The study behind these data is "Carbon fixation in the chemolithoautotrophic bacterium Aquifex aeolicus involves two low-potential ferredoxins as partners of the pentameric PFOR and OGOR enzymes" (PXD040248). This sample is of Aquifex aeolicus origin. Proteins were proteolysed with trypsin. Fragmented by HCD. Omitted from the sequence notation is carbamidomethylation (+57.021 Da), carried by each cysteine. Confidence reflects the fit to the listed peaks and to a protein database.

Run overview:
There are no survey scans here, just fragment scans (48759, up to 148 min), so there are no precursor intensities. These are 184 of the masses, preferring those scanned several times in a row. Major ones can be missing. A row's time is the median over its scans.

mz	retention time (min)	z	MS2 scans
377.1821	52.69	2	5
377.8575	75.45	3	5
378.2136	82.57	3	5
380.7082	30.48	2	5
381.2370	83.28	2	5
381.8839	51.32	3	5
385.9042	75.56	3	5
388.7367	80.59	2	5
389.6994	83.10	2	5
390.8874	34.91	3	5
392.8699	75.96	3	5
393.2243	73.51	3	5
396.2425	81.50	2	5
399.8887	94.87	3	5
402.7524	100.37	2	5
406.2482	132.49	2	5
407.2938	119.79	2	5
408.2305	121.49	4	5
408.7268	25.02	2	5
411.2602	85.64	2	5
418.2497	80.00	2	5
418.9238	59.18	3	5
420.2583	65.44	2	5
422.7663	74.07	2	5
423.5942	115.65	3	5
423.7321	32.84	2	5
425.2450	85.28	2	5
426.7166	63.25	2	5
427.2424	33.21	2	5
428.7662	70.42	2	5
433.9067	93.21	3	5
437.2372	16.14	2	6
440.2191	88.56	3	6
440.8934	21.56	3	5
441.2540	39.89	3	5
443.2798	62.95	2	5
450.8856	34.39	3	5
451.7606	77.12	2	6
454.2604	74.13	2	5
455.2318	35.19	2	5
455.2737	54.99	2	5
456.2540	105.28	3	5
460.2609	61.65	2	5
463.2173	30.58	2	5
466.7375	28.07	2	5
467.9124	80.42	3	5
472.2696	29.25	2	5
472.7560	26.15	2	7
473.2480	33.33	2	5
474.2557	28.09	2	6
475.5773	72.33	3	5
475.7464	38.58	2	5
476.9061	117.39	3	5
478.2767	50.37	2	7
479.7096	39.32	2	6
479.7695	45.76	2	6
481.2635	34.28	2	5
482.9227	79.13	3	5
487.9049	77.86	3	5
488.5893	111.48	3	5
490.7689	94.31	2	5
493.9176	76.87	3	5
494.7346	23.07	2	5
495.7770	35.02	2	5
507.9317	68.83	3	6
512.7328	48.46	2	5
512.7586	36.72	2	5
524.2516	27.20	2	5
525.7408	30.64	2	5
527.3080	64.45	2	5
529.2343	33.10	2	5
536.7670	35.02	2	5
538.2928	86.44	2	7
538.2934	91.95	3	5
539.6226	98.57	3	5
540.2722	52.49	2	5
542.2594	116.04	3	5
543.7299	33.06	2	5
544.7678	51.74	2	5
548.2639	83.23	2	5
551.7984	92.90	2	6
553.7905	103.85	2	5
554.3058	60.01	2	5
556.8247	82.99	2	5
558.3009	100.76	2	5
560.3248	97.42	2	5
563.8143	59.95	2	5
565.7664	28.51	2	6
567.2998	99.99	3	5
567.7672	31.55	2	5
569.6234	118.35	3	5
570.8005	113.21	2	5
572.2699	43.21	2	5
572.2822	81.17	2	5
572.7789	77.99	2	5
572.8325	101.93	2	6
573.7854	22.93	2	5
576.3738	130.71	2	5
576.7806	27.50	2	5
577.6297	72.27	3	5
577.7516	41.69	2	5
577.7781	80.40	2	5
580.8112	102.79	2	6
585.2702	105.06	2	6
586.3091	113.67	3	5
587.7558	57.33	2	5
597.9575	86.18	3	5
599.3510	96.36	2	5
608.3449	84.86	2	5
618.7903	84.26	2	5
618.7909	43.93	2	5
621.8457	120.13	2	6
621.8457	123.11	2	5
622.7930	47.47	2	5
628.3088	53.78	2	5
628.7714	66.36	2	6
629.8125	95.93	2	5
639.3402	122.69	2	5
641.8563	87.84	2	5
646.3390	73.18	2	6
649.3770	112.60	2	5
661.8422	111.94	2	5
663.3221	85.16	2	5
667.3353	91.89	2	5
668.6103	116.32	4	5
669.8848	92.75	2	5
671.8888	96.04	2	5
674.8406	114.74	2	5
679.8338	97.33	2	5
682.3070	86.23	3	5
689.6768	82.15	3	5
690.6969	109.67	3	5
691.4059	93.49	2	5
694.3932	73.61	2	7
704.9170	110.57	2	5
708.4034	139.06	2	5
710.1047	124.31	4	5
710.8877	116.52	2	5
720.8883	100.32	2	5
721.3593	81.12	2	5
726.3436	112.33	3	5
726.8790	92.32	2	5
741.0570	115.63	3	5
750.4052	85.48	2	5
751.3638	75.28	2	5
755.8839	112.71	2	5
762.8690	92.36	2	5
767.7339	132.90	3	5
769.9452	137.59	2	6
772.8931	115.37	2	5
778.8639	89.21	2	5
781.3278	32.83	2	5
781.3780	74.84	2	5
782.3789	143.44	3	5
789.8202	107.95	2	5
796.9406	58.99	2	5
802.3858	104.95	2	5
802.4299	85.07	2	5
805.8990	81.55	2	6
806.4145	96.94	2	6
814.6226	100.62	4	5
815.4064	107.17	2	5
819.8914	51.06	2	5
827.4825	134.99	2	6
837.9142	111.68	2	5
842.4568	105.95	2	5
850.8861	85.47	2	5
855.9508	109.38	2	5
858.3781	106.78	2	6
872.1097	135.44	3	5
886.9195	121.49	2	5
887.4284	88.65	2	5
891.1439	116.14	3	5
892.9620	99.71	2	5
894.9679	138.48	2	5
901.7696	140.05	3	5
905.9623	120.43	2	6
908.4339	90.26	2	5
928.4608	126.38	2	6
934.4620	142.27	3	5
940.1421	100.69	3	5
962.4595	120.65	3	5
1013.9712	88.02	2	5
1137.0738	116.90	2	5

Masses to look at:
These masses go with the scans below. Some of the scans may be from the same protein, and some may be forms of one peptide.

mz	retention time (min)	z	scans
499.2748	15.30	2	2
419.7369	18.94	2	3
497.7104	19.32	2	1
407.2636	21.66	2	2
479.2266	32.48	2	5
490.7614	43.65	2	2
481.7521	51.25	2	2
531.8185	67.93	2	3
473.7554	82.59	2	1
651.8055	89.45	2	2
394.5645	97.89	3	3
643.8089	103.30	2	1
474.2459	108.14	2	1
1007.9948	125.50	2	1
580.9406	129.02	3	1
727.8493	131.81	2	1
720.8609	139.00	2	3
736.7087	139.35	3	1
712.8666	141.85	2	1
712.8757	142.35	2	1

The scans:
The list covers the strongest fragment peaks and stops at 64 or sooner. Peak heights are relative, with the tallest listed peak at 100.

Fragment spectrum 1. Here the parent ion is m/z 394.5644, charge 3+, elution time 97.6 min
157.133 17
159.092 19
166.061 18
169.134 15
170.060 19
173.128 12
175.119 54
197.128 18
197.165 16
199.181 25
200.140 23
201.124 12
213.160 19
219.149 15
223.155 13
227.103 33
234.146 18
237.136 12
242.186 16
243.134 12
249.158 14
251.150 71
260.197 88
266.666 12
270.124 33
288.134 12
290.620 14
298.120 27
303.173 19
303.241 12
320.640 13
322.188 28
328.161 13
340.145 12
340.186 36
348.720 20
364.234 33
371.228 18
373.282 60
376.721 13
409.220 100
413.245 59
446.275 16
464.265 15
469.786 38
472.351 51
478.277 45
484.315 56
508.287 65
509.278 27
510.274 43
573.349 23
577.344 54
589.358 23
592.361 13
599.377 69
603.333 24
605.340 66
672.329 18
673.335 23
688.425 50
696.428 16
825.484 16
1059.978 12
Best match: IHLNVPVFSR - 99%
Source protein: Uncharacterized protein aq_983 (aq_983, O67109)
Peak annotations: 175.119 y1, 223.155 a2, 251.150 b2, 303.173 y5²⁺, 364.234 b3, 409.220 y3, 478.277 b4, 508.287 y4, 577.344 b5, 605.340 y5

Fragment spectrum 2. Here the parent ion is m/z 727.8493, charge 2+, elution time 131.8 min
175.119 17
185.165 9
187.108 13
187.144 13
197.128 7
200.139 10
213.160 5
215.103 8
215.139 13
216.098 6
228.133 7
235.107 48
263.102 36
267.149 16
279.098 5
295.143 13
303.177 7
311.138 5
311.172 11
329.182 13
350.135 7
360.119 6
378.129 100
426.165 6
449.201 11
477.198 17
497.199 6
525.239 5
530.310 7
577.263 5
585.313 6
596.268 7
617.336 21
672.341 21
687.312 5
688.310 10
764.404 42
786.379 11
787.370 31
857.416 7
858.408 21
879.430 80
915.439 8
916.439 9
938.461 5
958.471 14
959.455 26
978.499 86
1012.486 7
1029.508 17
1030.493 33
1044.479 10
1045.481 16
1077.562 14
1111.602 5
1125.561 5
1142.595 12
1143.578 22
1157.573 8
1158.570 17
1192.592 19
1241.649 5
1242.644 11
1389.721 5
Best match: DFDVVDFSNLQR - 99%
Source protein: Molybdopterin-synthase adenylyltransferase (moeB, O67348)
Peak annotations: 175.119 y1, 187.108 int DV-CO, 200.139 int NL-CO, 215.103 int DV, 228.133 int NL, 235.107 a2, 263.102 b2, 303.177 y2, 350.135 a3, 360.119 b3-H2O, 378.129 b3, 449.201 a4, 477.198 b4, 617.336 y5, 764.404 y6, 879.430 y7, 978.499 y8, 1077.562 y9, 1192.592 y10

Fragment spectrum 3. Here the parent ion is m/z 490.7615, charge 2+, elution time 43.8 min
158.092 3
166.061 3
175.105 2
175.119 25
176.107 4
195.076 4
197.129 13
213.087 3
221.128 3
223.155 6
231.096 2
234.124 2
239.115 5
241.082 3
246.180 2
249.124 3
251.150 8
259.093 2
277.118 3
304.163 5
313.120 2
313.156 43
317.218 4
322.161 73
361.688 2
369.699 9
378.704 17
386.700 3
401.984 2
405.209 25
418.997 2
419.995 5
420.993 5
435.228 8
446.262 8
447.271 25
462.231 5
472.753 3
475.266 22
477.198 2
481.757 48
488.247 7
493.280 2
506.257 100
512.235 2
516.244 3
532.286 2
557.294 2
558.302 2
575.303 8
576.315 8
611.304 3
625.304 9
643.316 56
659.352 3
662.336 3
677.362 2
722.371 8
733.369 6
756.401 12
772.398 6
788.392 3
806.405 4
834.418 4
Best match: [Gln->pyro-Glu]-QILHTTER - 99%
Source protein: Molybdopterin-synthase adenylyltransferase (moeB, O67348)
Peak annotations: 158.092 y1-NH3, 175.119 y1, 197.129 a2, 213.087 int TE-H2O, 223.155 int LH-CO, 231.096 int TE, 239.115 int HT, 251.150 int LH, 304.163 y2, 313.156 y5-H2O²⁺, 322.161 y5²⁺, 369.699 y6-H2O²⁺, 378.704 y6²⁺, 405.209 y3, 447.271 a4, 475.266 b4, 481.757 precursor-H2O²⁺, 488.247 y4-H2O, 506.257 y4, 558.302 b5-H2O, 576.315 b5, 625.304 y5-H2O, 643.316 y5, 659.352 b6-H2O, 677.362 b6, 756.401 y6, 788.392 b7-H2O, 806.405 b7
Probably mixed in: EEFEEAVK [z=2] - 246.180 y2, 259.093 b2, 317.218 y3, 446.262 y4, 575.303 y5, 722.371 y6

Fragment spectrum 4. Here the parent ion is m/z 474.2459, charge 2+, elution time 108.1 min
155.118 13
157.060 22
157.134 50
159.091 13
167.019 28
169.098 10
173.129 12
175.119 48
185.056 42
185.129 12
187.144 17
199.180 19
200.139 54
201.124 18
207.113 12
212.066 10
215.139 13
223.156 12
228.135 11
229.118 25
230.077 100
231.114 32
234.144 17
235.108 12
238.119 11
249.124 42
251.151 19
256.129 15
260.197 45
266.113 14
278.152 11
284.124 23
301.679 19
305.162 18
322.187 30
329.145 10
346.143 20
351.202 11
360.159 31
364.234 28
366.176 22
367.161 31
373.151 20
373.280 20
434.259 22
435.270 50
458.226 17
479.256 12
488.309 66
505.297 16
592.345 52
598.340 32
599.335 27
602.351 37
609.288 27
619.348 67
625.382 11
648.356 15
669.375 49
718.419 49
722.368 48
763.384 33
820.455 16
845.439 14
Best match: NN[Deamidated]VMDIIK - 55% or N[Deamidated]NVMDIIK - 45%
These differ only in where the modification sits.
Source protein: Molybdopterin-synthase adenylyltransferase (moeB, O67348)
Peak annotations (top candidate): 212.066 b2-H2O, 230.077 b2, 260.197 y2, 329.145 b3, 346.143 int N[Deamidated]VM, 351.202 y6-NH3²⁺, 360.159 int MDI, 373.280 y3, 488.309 y4, 619.348 y5, 718.419 y6

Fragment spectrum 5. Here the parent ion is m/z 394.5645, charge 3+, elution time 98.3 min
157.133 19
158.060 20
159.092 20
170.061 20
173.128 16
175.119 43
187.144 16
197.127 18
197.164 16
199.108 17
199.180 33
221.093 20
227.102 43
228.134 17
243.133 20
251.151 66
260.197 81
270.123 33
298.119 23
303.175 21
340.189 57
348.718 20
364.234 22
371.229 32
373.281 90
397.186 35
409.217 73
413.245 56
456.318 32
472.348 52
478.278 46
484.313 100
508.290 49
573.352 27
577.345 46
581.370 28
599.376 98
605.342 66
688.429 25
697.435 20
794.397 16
The same precursor as scan 1. Recurring here: scan 1's b3, b4, b5, y1, y3, y4, y5 and y5²⁺.
Best match: IHLNVPVFSR - 99%
Source protein: Uncharacterized protein aq_983 (aq_983, O67109)
Peak annotations: 175.119 y1, 251.151 b2, 303.175 y5²⁺, 364.234 b3, 409.217 y3, 478.278 b4, 508.290 y4, 577.345 b5, 605.342 y5

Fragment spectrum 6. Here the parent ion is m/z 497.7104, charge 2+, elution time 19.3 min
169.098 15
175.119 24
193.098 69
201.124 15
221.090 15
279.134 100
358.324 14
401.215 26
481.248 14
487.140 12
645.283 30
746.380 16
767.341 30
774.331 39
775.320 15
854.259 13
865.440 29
Best match: GYEDEPER - 99%
Source protein: Epoxyqueuosine reductase QueH (queH, O66919)
Peak annotations: 175.119 y1, 193.098 a2, 221.090 b2, 401.215 y3, 645.283 y5, 774.331 y6

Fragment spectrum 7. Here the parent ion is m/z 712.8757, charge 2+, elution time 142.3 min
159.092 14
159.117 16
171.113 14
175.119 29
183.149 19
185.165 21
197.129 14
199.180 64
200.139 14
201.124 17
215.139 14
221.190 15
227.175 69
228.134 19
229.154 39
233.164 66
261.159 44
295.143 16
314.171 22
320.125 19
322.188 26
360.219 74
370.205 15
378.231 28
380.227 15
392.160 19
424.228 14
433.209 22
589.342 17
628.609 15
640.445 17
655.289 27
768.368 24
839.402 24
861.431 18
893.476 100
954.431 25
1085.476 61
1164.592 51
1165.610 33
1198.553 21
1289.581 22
Best match: LLIMDALSMDFR - 90%
Source protein: Molybdopterin-synthase adenylyltransferase (moeB, O67348)
Peak annotations: 175.119 y1, 199.180 a2, 227.175 b2, 322.188 y2, 655.289 y5, 768.368 y6, 839.402 y7, 954.431 y8, 1085.476 y9, 1198.553 y10

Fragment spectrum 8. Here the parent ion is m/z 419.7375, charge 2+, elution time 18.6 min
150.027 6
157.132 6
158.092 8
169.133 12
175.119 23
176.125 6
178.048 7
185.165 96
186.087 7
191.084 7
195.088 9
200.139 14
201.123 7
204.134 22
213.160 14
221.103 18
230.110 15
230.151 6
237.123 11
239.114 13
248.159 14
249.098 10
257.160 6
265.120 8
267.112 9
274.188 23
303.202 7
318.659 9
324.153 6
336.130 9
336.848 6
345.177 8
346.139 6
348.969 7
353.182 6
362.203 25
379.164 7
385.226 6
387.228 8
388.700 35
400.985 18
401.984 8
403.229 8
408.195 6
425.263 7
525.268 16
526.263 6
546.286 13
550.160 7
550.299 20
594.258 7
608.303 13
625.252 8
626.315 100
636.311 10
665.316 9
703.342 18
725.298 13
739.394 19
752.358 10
Best match: VITYNTK - 99%
Source protein: Molybdopterin-synthase adenylyltransferase (moeB, O67348)
Peak annotations: 185.165 a2, 213.160 b2, 230.151 y2-H2O, 248.159 y2, 345.177 y3-NH3, 362.203 y3, 379.164 int TYN, 525.268 y4, 608.303 y5-H2O, 626.315 y5, 739.394 y6

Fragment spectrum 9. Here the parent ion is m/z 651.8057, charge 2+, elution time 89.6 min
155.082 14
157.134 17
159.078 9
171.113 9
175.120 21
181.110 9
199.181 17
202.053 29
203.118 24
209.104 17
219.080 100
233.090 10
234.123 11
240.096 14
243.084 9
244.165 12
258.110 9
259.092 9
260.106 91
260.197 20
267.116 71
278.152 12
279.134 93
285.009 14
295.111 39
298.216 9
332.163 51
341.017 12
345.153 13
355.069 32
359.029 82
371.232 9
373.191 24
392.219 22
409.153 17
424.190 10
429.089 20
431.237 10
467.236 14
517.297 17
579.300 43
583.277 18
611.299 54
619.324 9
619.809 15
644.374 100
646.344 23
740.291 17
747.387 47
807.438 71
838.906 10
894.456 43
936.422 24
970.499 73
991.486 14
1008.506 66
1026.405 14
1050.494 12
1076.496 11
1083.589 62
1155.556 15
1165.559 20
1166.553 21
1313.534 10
Best match: M[Oxidation]FNFTEEQIK - 99%
Source protein: Molybdopterin-synthase adenylyltransferase (moeB, O67348)
Peak annotations: 260.197 y2, 267.116 a2, 295.111 b2, 345.153 b3-CH4SO, 371.232 y3-NH3, 409.153 b3, 517.297 y4, 619.809 precursor-CH4SO²⁺, 646.344 y5, 747.387 y6, 894.456 y7, 1008.506 y8, 1155.556 y9
Probably mixed in: AM[Oxidation]IYYPLTTGR [z=2] - 175.120 y1, 219.080 b2, 332.163 b3, 644.374 y6, 807.438 y7, 970.499 y8, 1083.589 y9

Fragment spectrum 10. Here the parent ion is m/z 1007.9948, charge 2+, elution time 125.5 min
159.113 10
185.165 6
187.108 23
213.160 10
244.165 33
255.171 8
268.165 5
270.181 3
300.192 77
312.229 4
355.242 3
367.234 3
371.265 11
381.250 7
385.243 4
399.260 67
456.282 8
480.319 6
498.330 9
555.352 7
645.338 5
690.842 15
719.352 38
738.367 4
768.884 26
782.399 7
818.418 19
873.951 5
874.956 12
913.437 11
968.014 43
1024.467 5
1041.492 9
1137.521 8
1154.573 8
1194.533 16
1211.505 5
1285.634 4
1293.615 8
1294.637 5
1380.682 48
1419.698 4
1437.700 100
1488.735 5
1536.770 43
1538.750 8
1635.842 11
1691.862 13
Best match: no reliable match

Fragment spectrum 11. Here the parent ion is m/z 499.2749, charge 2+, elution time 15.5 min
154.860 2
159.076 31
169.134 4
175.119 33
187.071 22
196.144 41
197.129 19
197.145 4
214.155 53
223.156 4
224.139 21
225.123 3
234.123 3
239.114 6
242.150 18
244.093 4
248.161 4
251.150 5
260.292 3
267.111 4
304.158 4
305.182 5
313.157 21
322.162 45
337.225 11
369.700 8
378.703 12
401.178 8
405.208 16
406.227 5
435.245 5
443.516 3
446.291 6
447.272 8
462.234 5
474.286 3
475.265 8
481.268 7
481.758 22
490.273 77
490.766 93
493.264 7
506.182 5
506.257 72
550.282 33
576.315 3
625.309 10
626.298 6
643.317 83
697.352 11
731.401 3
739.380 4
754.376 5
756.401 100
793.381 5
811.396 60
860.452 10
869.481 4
Compared with scan 3, the neutral mass is about 17.03 Da heavier. The peaks in common include scan 3's y1, y2, y3, y4, y5, y5²⁺, y6 and y6²⁺.
Best match: QILHTTER - 99%
Source protein: Molybdopterin-synthase adenylyltransferase (moeB, O67348)
Peak annotations: 175.119 y1, 214.155 a2, 223.156 int LH-CO, 224.139 b2-H2O, 225.123 b2-NH3, 239.114 int HT, 242.150 b2, 251.150 int LH, 304.158 y2, 313.157 y5-H2O²⁺, 322.162 y5²⁺, 337.225 b3-H2O, 369.700 y6-H2O²⁺, 378.703 y6²⁺, 405.208 y3, 435.245 y7²⁺, 474.286 b4-H2O, 475.265 b4-NH3, 490.273 precursor-H2O²⁺, 490.766 precursor-NH3²⁺, 506.257 y4, 576.315 b5-NH3, 625.309 y5-H2O, 643.317 y5, 739.380 y6-NH3, 756.401 y6, 869.481 y7

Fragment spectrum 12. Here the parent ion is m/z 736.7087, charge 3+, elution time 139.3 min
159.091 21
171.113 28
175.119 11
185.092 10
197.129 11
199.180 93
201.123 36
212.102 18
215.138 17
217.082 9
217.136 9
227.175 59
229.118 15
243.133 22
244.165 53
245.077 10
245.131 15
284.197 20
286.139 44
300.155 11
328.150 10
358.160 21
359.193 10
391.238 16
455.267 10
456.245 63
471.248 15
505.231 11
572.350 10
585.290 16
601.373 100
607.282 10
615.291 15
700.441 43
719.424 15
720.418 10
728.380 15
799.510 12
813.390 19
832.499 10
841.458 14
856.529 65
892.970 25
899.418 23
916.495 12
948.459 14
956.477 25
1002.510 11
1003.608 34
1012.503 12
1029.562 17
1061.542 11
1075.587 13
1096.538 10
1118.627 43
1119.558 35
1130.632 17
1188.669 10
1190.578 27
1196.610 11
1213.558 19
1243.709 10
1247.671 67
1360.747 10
Best match: GLDISEVEAVVNFHLPEDPK - 90%
Source protein: ATP-dependent RNA helicase DeaD (deaD, O66866)
Peak annotations: 171.113 b2, 244.165 y2, 286.139 b3, 359.193 y3, 585.290 y5, 615.291 b6, 1096.538 y9
Probably mixed in: ILEDFGVVPIMLK [z=2] - 227.175 b2, 391.238 y3, 471.248 b4, 601.373 y5, 700.441 y6, 799.510 y7, 856.529 y8, 1118.627 y10, 1247.671 y11, 1360.747 y12

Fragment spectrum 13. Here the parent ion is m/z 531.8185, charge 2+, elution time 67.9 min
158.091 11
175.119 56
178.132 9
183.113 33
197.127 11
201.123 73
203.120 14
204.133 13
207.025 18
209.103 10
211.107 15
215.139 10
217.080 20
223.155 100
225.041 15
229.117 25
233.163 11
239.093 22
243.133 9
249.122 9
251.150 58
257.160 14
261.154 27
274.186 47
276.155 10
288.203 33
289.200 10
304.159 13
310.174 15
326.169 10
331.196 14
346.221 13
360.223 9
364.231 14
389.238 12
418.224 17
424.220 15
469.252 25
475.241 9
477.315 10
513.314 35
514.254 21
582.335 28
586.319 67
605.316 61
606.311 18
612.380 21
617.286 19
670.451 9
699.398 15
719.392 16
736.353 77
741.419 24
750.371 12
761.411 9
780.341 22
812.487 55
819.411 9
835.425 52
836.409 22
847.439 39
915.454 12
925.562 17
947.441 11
Best match: HIILPEVGGK - 99%
Source protein: Molybdopterin-synthase adenylyltransferase (moeB, O67348)
Peak annotations: 204.133 y2, 223.155 a2, 251.150 b2, 261.154 y3, 326.169 int PEV, 346.221 b3-H2O, 360.223 y4, 364.231 b3, 477.315 b4, 586.319 y6, 699.398 y7, 812.487 y8, 925.562 y9

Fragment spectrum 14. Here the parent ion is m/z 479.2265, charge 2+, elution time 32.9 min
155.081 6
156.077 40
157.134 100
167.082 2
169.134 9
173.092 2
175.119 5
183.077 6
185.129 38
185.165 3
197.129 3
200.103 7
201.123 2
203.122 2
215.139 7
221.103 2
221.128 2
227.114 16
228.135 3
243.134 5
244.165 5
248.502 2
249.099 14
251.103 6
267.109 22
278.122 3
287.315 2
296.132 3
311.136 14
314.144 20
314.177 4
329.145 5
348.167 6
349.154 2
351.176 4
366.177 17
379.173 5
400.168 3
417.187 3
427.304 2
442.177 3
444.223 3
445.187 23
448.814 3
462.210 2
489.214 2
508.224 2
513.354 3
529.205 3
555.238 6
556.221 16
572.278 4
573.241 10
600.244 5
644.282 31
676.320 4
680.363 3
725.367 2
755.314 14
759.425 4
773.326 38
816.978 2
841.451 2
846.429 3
Best match: no reliable match

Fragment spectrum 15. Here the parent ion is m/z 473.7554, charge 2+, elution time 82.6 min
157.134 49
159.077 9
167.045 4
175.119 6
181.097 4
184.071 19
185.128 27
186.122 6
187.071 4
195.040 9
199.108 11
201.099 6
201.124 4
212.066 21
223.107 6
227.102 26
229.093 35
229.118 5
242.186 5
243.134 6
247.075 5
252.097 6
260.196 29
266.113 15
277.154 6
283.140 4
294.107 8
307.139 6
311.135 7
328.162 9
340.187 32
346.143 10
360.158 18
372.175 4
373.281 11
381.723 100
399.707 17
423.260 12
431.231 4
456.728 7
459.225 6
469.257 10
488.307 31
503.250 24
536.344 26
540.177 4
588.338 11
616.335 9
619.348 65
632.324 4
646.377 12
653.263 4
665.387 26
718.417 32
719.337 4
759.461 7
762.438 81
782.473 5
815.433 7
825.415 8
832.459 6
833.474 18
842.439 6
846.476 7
Best match: NNVMDIIK - 99%
Source protein: Molybdopterin-synthase adenylyltransferase (moeB, O67348)
Peak annotations: 201.099 a2, 212.066 b2-NH3, 229.093 b2, 242.186 y2-H2O, 260.196 y2, 311.135 b3-NH3, 328.162 b3, 346.143 int VMD, 360.158 int MDI, 373.281 y3, 459.225 int VMDI, 488.307 y4, 619.348 y5, 718.417 y6, 815.433 y7-NH3, 832.459 y7
Probably mixed in: IAPELYLK [z=2] - 185.128 b2, 423.260 y3, 536.344 y4, 665.387 y5, 762.438 y6, 833.474 y7

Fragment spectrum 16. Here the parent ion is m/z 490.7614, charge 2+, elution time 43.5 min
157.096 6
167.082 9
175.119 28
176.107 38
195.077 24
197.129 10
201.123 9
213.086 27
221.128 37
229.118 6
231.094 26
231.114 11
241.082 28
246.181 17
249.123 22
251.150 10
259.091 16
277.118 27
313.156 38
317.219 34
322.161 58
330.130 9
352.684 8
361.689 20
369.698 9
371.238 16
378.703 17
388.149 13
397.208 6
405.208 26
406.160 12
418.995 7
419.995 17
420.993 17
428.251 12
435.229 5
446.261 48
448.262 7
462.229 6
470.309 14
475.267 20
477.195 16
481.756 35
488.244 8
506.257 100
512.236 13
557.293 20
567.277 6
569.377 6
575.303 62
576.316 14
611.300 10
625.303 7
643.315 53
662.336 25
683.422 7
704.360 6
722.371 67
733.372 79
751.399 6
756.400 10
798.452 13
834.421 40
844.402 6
Same precursor as scan 3 and at about the same time. Recurring here: scan 3's b5, y1, y3, y4, y5, y5²⁺, y6 and y6²⁺.
Best match: [Gln->pyro-Glu]-QILHTTER - 99%
Source protein: Molybdopterin-synthase adenylyltransferase (moeB, O67348)
Peak annotations: 175.119 y1, 197.129 a2, 313.156 y5-H2O²⁺, 322.161 y5²⁺, 369.698 y6-H2O²⁺, 378.703 y6²⁺, 405.208 y3, 475.267 b4, 481.756 precursor-H2O²⁺, 488.244 y4-H2O, 506.257 y4, 576.316 b5, 625.303 y5-H2O, 643.315 y5, 756.400 y6
Probably mixed in: EEFEEAVK [z=2] - 246.181 y2, 259.091 b2, 317.219 y3, 406.160 b3, 446.261 y4, 575.303 y5, 722.371 y6

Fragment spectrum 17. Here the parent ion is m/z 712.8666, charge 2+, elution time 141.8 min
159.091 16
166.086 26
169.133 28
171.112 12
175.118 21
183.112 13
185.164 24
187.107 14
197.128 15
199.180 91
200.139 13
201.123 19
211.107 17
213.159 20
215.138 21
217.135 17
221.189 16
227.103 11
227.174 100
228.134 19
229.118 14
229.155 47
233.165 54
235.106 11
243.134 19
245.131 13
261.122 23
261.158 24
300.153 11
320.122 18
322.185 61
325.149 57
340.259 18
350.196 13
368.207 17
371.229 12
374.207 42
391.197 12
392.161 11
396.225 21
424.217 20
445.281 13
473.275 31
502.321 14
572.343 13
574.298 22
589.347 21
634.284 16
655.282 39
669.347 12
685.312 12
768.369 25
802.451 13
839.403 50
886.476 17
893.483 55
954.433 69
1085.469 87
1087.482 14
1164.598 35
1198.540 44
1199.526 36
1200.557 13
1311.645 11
Same precursor as scan 7. Shared peaks include that scan's y1, y2, y5, y6, y7, y8, y9 and y10.
Best match: LLIMDALSMDFR - 99%
Source protein: Molybdopterin-synthase adenylyltransferase (moeB, O67348)
Peak annotations: 175.118 y1, 199.180 a2, 227.174 b2, 300.153 int DAL, 322.185 y2, 340.259 b3, 655.282 y5, 768.369 y6, 839.403 y7, 954.433 y8, 1085.469 y9, 1198.540 y10, 1311.645 y11

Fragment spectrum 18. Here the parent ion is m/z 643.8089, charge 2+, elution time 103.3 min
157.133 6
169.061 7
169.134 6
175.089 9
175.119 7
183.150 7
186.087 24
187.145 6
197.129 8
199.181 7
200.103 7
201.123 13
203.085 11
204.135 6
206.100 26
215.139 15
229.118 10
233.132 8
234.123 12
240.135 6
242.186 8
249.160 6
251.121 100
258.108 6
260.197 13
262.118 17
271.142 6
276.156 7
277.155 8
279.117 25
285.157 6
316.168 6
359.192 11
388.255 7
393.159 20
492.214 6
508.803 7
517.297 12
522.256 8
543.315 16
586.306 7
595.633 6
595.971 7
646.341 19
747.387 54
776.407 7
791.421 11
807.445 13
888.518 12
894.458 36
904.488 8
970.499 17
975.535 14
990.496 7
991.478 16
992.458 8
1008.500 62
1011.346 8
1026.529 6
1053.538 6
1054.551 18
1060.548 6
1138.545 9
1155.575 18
Against scan 9, this peptide measures about 15.99 Da lighter. Shared peaks include that scan's y2, y4, y5, y6, y7, y8 and y9. Moved by the same mass: that scan's b2 to 279.117, b3 to 393.159.
Best match: MFNFTEEQIK - 99%
Source protein: Molybdopterin-synthase adenylyltransferase (moeB, O67348)
Peak annotations: 234.123 int FN-CO, 242.186 y2-H2O, 251.121 a2, 258.108 int EQ, 260.197 y2, 262.118 int FN, 279.117 b2, 388.255 y3, 393.159 b3, 517.297 y4, 646.341 y5, 747.387 y6, 894.458 y7, 990.496 y8-H2O, 991.478 y8-NH3, 1008.500 y8, 1138.545 y9-NH3, 1155.575 y9

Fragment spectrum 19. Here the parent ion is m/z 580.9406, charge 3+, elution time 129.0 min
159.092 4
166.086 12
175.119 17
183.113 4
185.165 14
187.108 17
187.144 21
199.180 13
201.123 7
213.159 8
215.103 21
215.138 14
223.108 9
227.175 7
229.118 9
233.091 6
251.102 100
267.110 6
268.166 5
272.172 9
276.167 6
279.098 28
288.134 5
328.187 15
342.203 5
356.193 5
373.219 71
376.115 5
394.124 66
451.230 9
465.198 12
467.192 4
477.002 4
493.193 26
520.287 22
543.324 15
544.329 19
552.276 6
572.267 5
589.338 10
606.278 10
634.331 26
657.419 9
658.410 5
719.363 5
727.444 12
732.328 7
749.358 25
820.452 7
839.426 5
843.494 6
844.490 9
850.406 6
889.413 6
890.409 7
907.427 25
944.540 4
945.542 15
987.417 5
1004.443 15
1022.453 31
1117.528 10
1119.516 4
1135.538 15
Best match: DYDVILDGTDNFPTR - 99%
Source protein: Molybdopterin-synthase adenylyltransferase (moeB, O67348)
Peak annotations: 175.119 y1, 185.165 int VI-CO, 187.108 int DV-CO, 199.180 int IL-CO, 201.123 int LD-CO, 213.159 int VI, 215.103 int DV, 227.175 int IL, 229.118 int LD, 251.102 a2, 276.167 y2, 279.098 b2, 328.187 int DVI, 342.203 int ILD, 356.193 y3-NH3, 373.219 y3, 376.115 b3-H2O, 394.124 b3, 465.198 a4, 493.193 b4, 520.287 y4, 606.278 b5, 634.331 y5, 719.363 b6, 732.328 y6-NH3, 749.358 y6, 850.406 y7, 889.413 y8-H2O, 907.427 y8, 1004.443 y9-H2O, 1022.453 y9, 1117.528 y10-H2O, 1135.538 y10

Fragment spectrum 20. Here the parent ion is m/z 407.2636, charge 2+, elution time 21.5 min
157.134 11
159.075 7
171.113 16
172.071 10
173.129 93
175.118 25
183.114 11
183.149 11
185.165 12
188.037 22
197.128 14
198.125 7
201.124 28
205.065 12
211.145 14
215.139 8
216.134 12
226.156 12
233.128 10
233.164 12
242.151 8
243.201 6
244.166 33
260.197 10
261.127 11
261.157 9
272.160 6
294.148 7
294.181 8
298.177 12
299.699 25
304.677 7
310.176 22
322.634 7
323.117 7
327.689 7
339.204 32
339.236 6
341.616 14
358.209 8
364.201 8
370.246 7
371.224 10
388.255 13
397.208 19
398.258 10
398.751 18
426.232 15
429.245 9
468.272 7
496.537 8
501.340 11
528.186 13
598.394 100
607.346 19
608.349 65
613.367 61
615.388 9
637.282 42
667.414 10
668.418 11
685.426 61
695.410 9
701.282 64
Best match: KSIPQLK - 65% or KSPIQLK - 25%
These differ by one swap of neighbours.
Source protein: Epoxyqueuosine reductase QueH (queH, O66919), if the peptide is right
Peak annotations (top candidate): 198.125 b2-H2O, 216.134 b2, 260.197 y2, 298.177 int SIP, 299.699 y5²⁺, 339.204 int IPQ, 370.246 y3-H2O, 371.224 y3-NH3, 388.255 y3, 398.258 precursor-H2O²⁺, 398.751 precursor-NH3²⁺, 426.232 int SIPQ, 598.394 y5, 667.414 b6, 685.426 y6

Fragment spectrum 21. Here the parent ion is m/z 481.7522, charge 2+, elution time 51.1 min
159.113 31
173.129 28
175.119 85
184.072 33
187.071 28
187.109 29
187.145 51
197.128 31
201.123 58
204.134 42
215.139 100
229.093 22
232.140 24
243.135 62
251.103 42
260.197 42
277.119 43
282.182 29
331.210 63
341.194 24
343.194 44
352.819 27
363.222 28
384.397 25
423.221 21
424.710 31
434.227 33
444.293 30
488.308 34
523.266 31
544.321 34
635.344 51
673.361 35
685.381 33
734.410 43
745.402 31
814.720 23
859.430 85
Against scan 15, the neutral mass is about 15.99 Da heavier. Recurring here: scan 15's b2, y2 and y4. Moved by the same mass: scan 15's y5 to 635.344, y6 to 734.410.
Best match: NNVM[Oxidation]DIIK - 90%
Source protein: Molybdopterin-synthase adenylyltransferase (moeB, O67348)
Peak annotations: 229.093 b2, 260.197 y2, 488.308 y4, 635.344 y5, 734.410 y6

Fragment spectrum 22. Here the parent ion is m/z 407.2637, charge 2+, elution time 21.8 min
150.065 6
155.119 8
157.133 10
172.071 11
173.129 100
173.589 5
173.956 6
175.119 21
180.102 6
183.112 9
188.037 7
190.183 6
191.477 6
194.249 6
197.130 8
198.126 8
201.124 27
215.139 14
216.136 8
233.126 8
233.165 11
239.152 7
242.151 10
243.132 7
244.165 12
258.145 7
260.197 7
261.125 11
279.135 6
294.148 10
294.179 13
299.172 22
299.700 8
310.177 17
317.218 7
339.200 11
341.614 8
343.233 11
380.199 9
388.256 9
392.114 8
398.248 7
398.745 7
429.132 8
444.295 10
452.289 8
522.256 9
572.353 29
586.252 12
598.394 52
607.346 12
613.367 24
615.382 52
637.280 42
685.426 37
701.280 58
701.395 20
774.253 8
Best match: KSIPQLK - 85%
Source protein: Epoxyqueuosine reductase QueH (queH, O66919)
Peak annotations: 198.126 b2-H2O, 216.136 b2, 260.197 y2, 299.700 y5²⁺, 388.256 y3, 598.394 y5, 685.426 y6

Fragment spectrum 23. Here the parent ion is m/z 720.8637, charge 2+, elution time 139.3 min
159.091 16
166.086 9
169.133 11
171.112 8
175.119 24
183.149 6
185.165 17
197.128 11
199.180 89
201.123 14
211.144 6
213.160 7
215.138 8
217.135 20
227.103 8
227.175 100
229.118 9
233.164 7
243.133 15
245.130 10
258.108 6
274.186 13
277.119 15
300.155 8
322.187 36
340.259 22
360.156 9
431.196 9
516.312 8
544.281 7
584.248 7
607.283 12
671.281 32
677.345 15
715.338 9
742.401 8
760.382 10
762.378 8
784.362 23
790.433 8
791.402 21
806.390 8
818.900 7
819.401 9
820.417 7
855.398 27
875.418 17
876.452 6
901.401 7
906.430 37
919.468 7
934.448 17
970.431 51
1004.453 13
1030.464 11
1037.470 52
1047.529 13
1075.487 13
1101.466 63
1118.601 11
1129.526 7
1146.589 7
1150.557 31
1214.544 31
Against scan 7, this peptide measures about 15.98 Da heavier. The peaks in common include that scan's b2, y1 and y2. Moved by the same mass: that scan's y5 to 671.281, y6 to 784.362, y7 to 855.398, y9 to 1101.466, y10 to 1214.544.
Best match: LLIMDALSM[Oxidation]DFR - 99%
Source protein: Molybdopterin-synthase adenylyltransferase (moeB, O67348)
Peak annotations: 175.119 y1, 199.180 a2, 201.123 int LS, 217.135 int IM-CO, 227.175 b2, 245.130 int IM, 300.155 int DAL, 322.187 y2, 340.259 b3, 360.156 int IMD, 431.196 int IMDA, 584.248 y4, 607.283 y5-CH4SO, 671.281 y5, 784.362 y6, 791.402 y7-CH4SO, 855.398 y7, 906.430 y8-CH4SO, 970.431 y8, 1037.470 y9-CH4SO, 1101.466 y9, 1150.557 y10-CH4SO, 1214.544 y10

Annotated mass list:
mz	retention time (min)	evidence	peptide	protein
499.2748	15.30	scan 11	QILHTTER	moeB
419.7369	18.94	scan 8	VITYNTK	moeB
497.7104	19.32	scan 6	GYEDEPER	queH
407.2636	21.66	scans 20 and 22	KSIPQLK	queH
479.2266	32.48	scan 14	unknown	-
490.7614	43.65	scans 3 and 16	[Gln->pyro-Glu]-QILHTTER	moeB
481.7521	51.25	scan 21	NNVM[Oxidation]DIIK	moeB
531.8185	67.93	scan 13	HIILPEVGGK	moeB
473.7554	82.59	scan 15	NNVMDIIK	moeB
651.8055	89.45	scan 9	M[Oxidation]FNFTEEQIK	moeB
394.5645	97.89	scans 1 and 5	IHLNVPVFSR	aq_983
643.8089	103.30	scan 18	MFNFTEEQIK	moeB
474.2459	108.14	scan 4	NN[Deamidated]VMDIIK (site uncertain)	moeB
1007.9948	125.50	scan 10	unknown	-
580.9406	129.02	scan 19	DYDVILDGTDNFPTR	moeB
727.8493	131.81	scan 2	DFDVVDFSNLQR	moeB
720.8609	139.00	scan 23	LLIMDALSM[Oxidation]DFR	moeB
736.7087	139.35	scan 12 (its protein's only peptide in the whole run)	GLDISEVEAVVNFHLPEDPK	deaD (rests on one peptide)
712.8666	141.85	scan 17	LLIMDALSMDFR	moeB
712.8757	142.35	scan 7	LLIMDALSMDFR	moeB

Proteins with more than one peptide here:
- Scans 2, 3, 4, 7, 8, 9, 11, 13, 15, 16, 17, 18, 19, 21 and 23: 8 peptides of Molybdopterin-synthase adenylyltransferase (moeB, O67348). These scans cover residues 1-10, 15-24, 62-81, 103-109, 113-135 and 227-238 of its 271 residues.
- Scans 6 and 22: 2 peptides of Epoxyqueuosine reductase QueH (queH, O66919). These scans cover residues 81-88 and 125-131 of its 413 residues. Scan 20 may belong here too.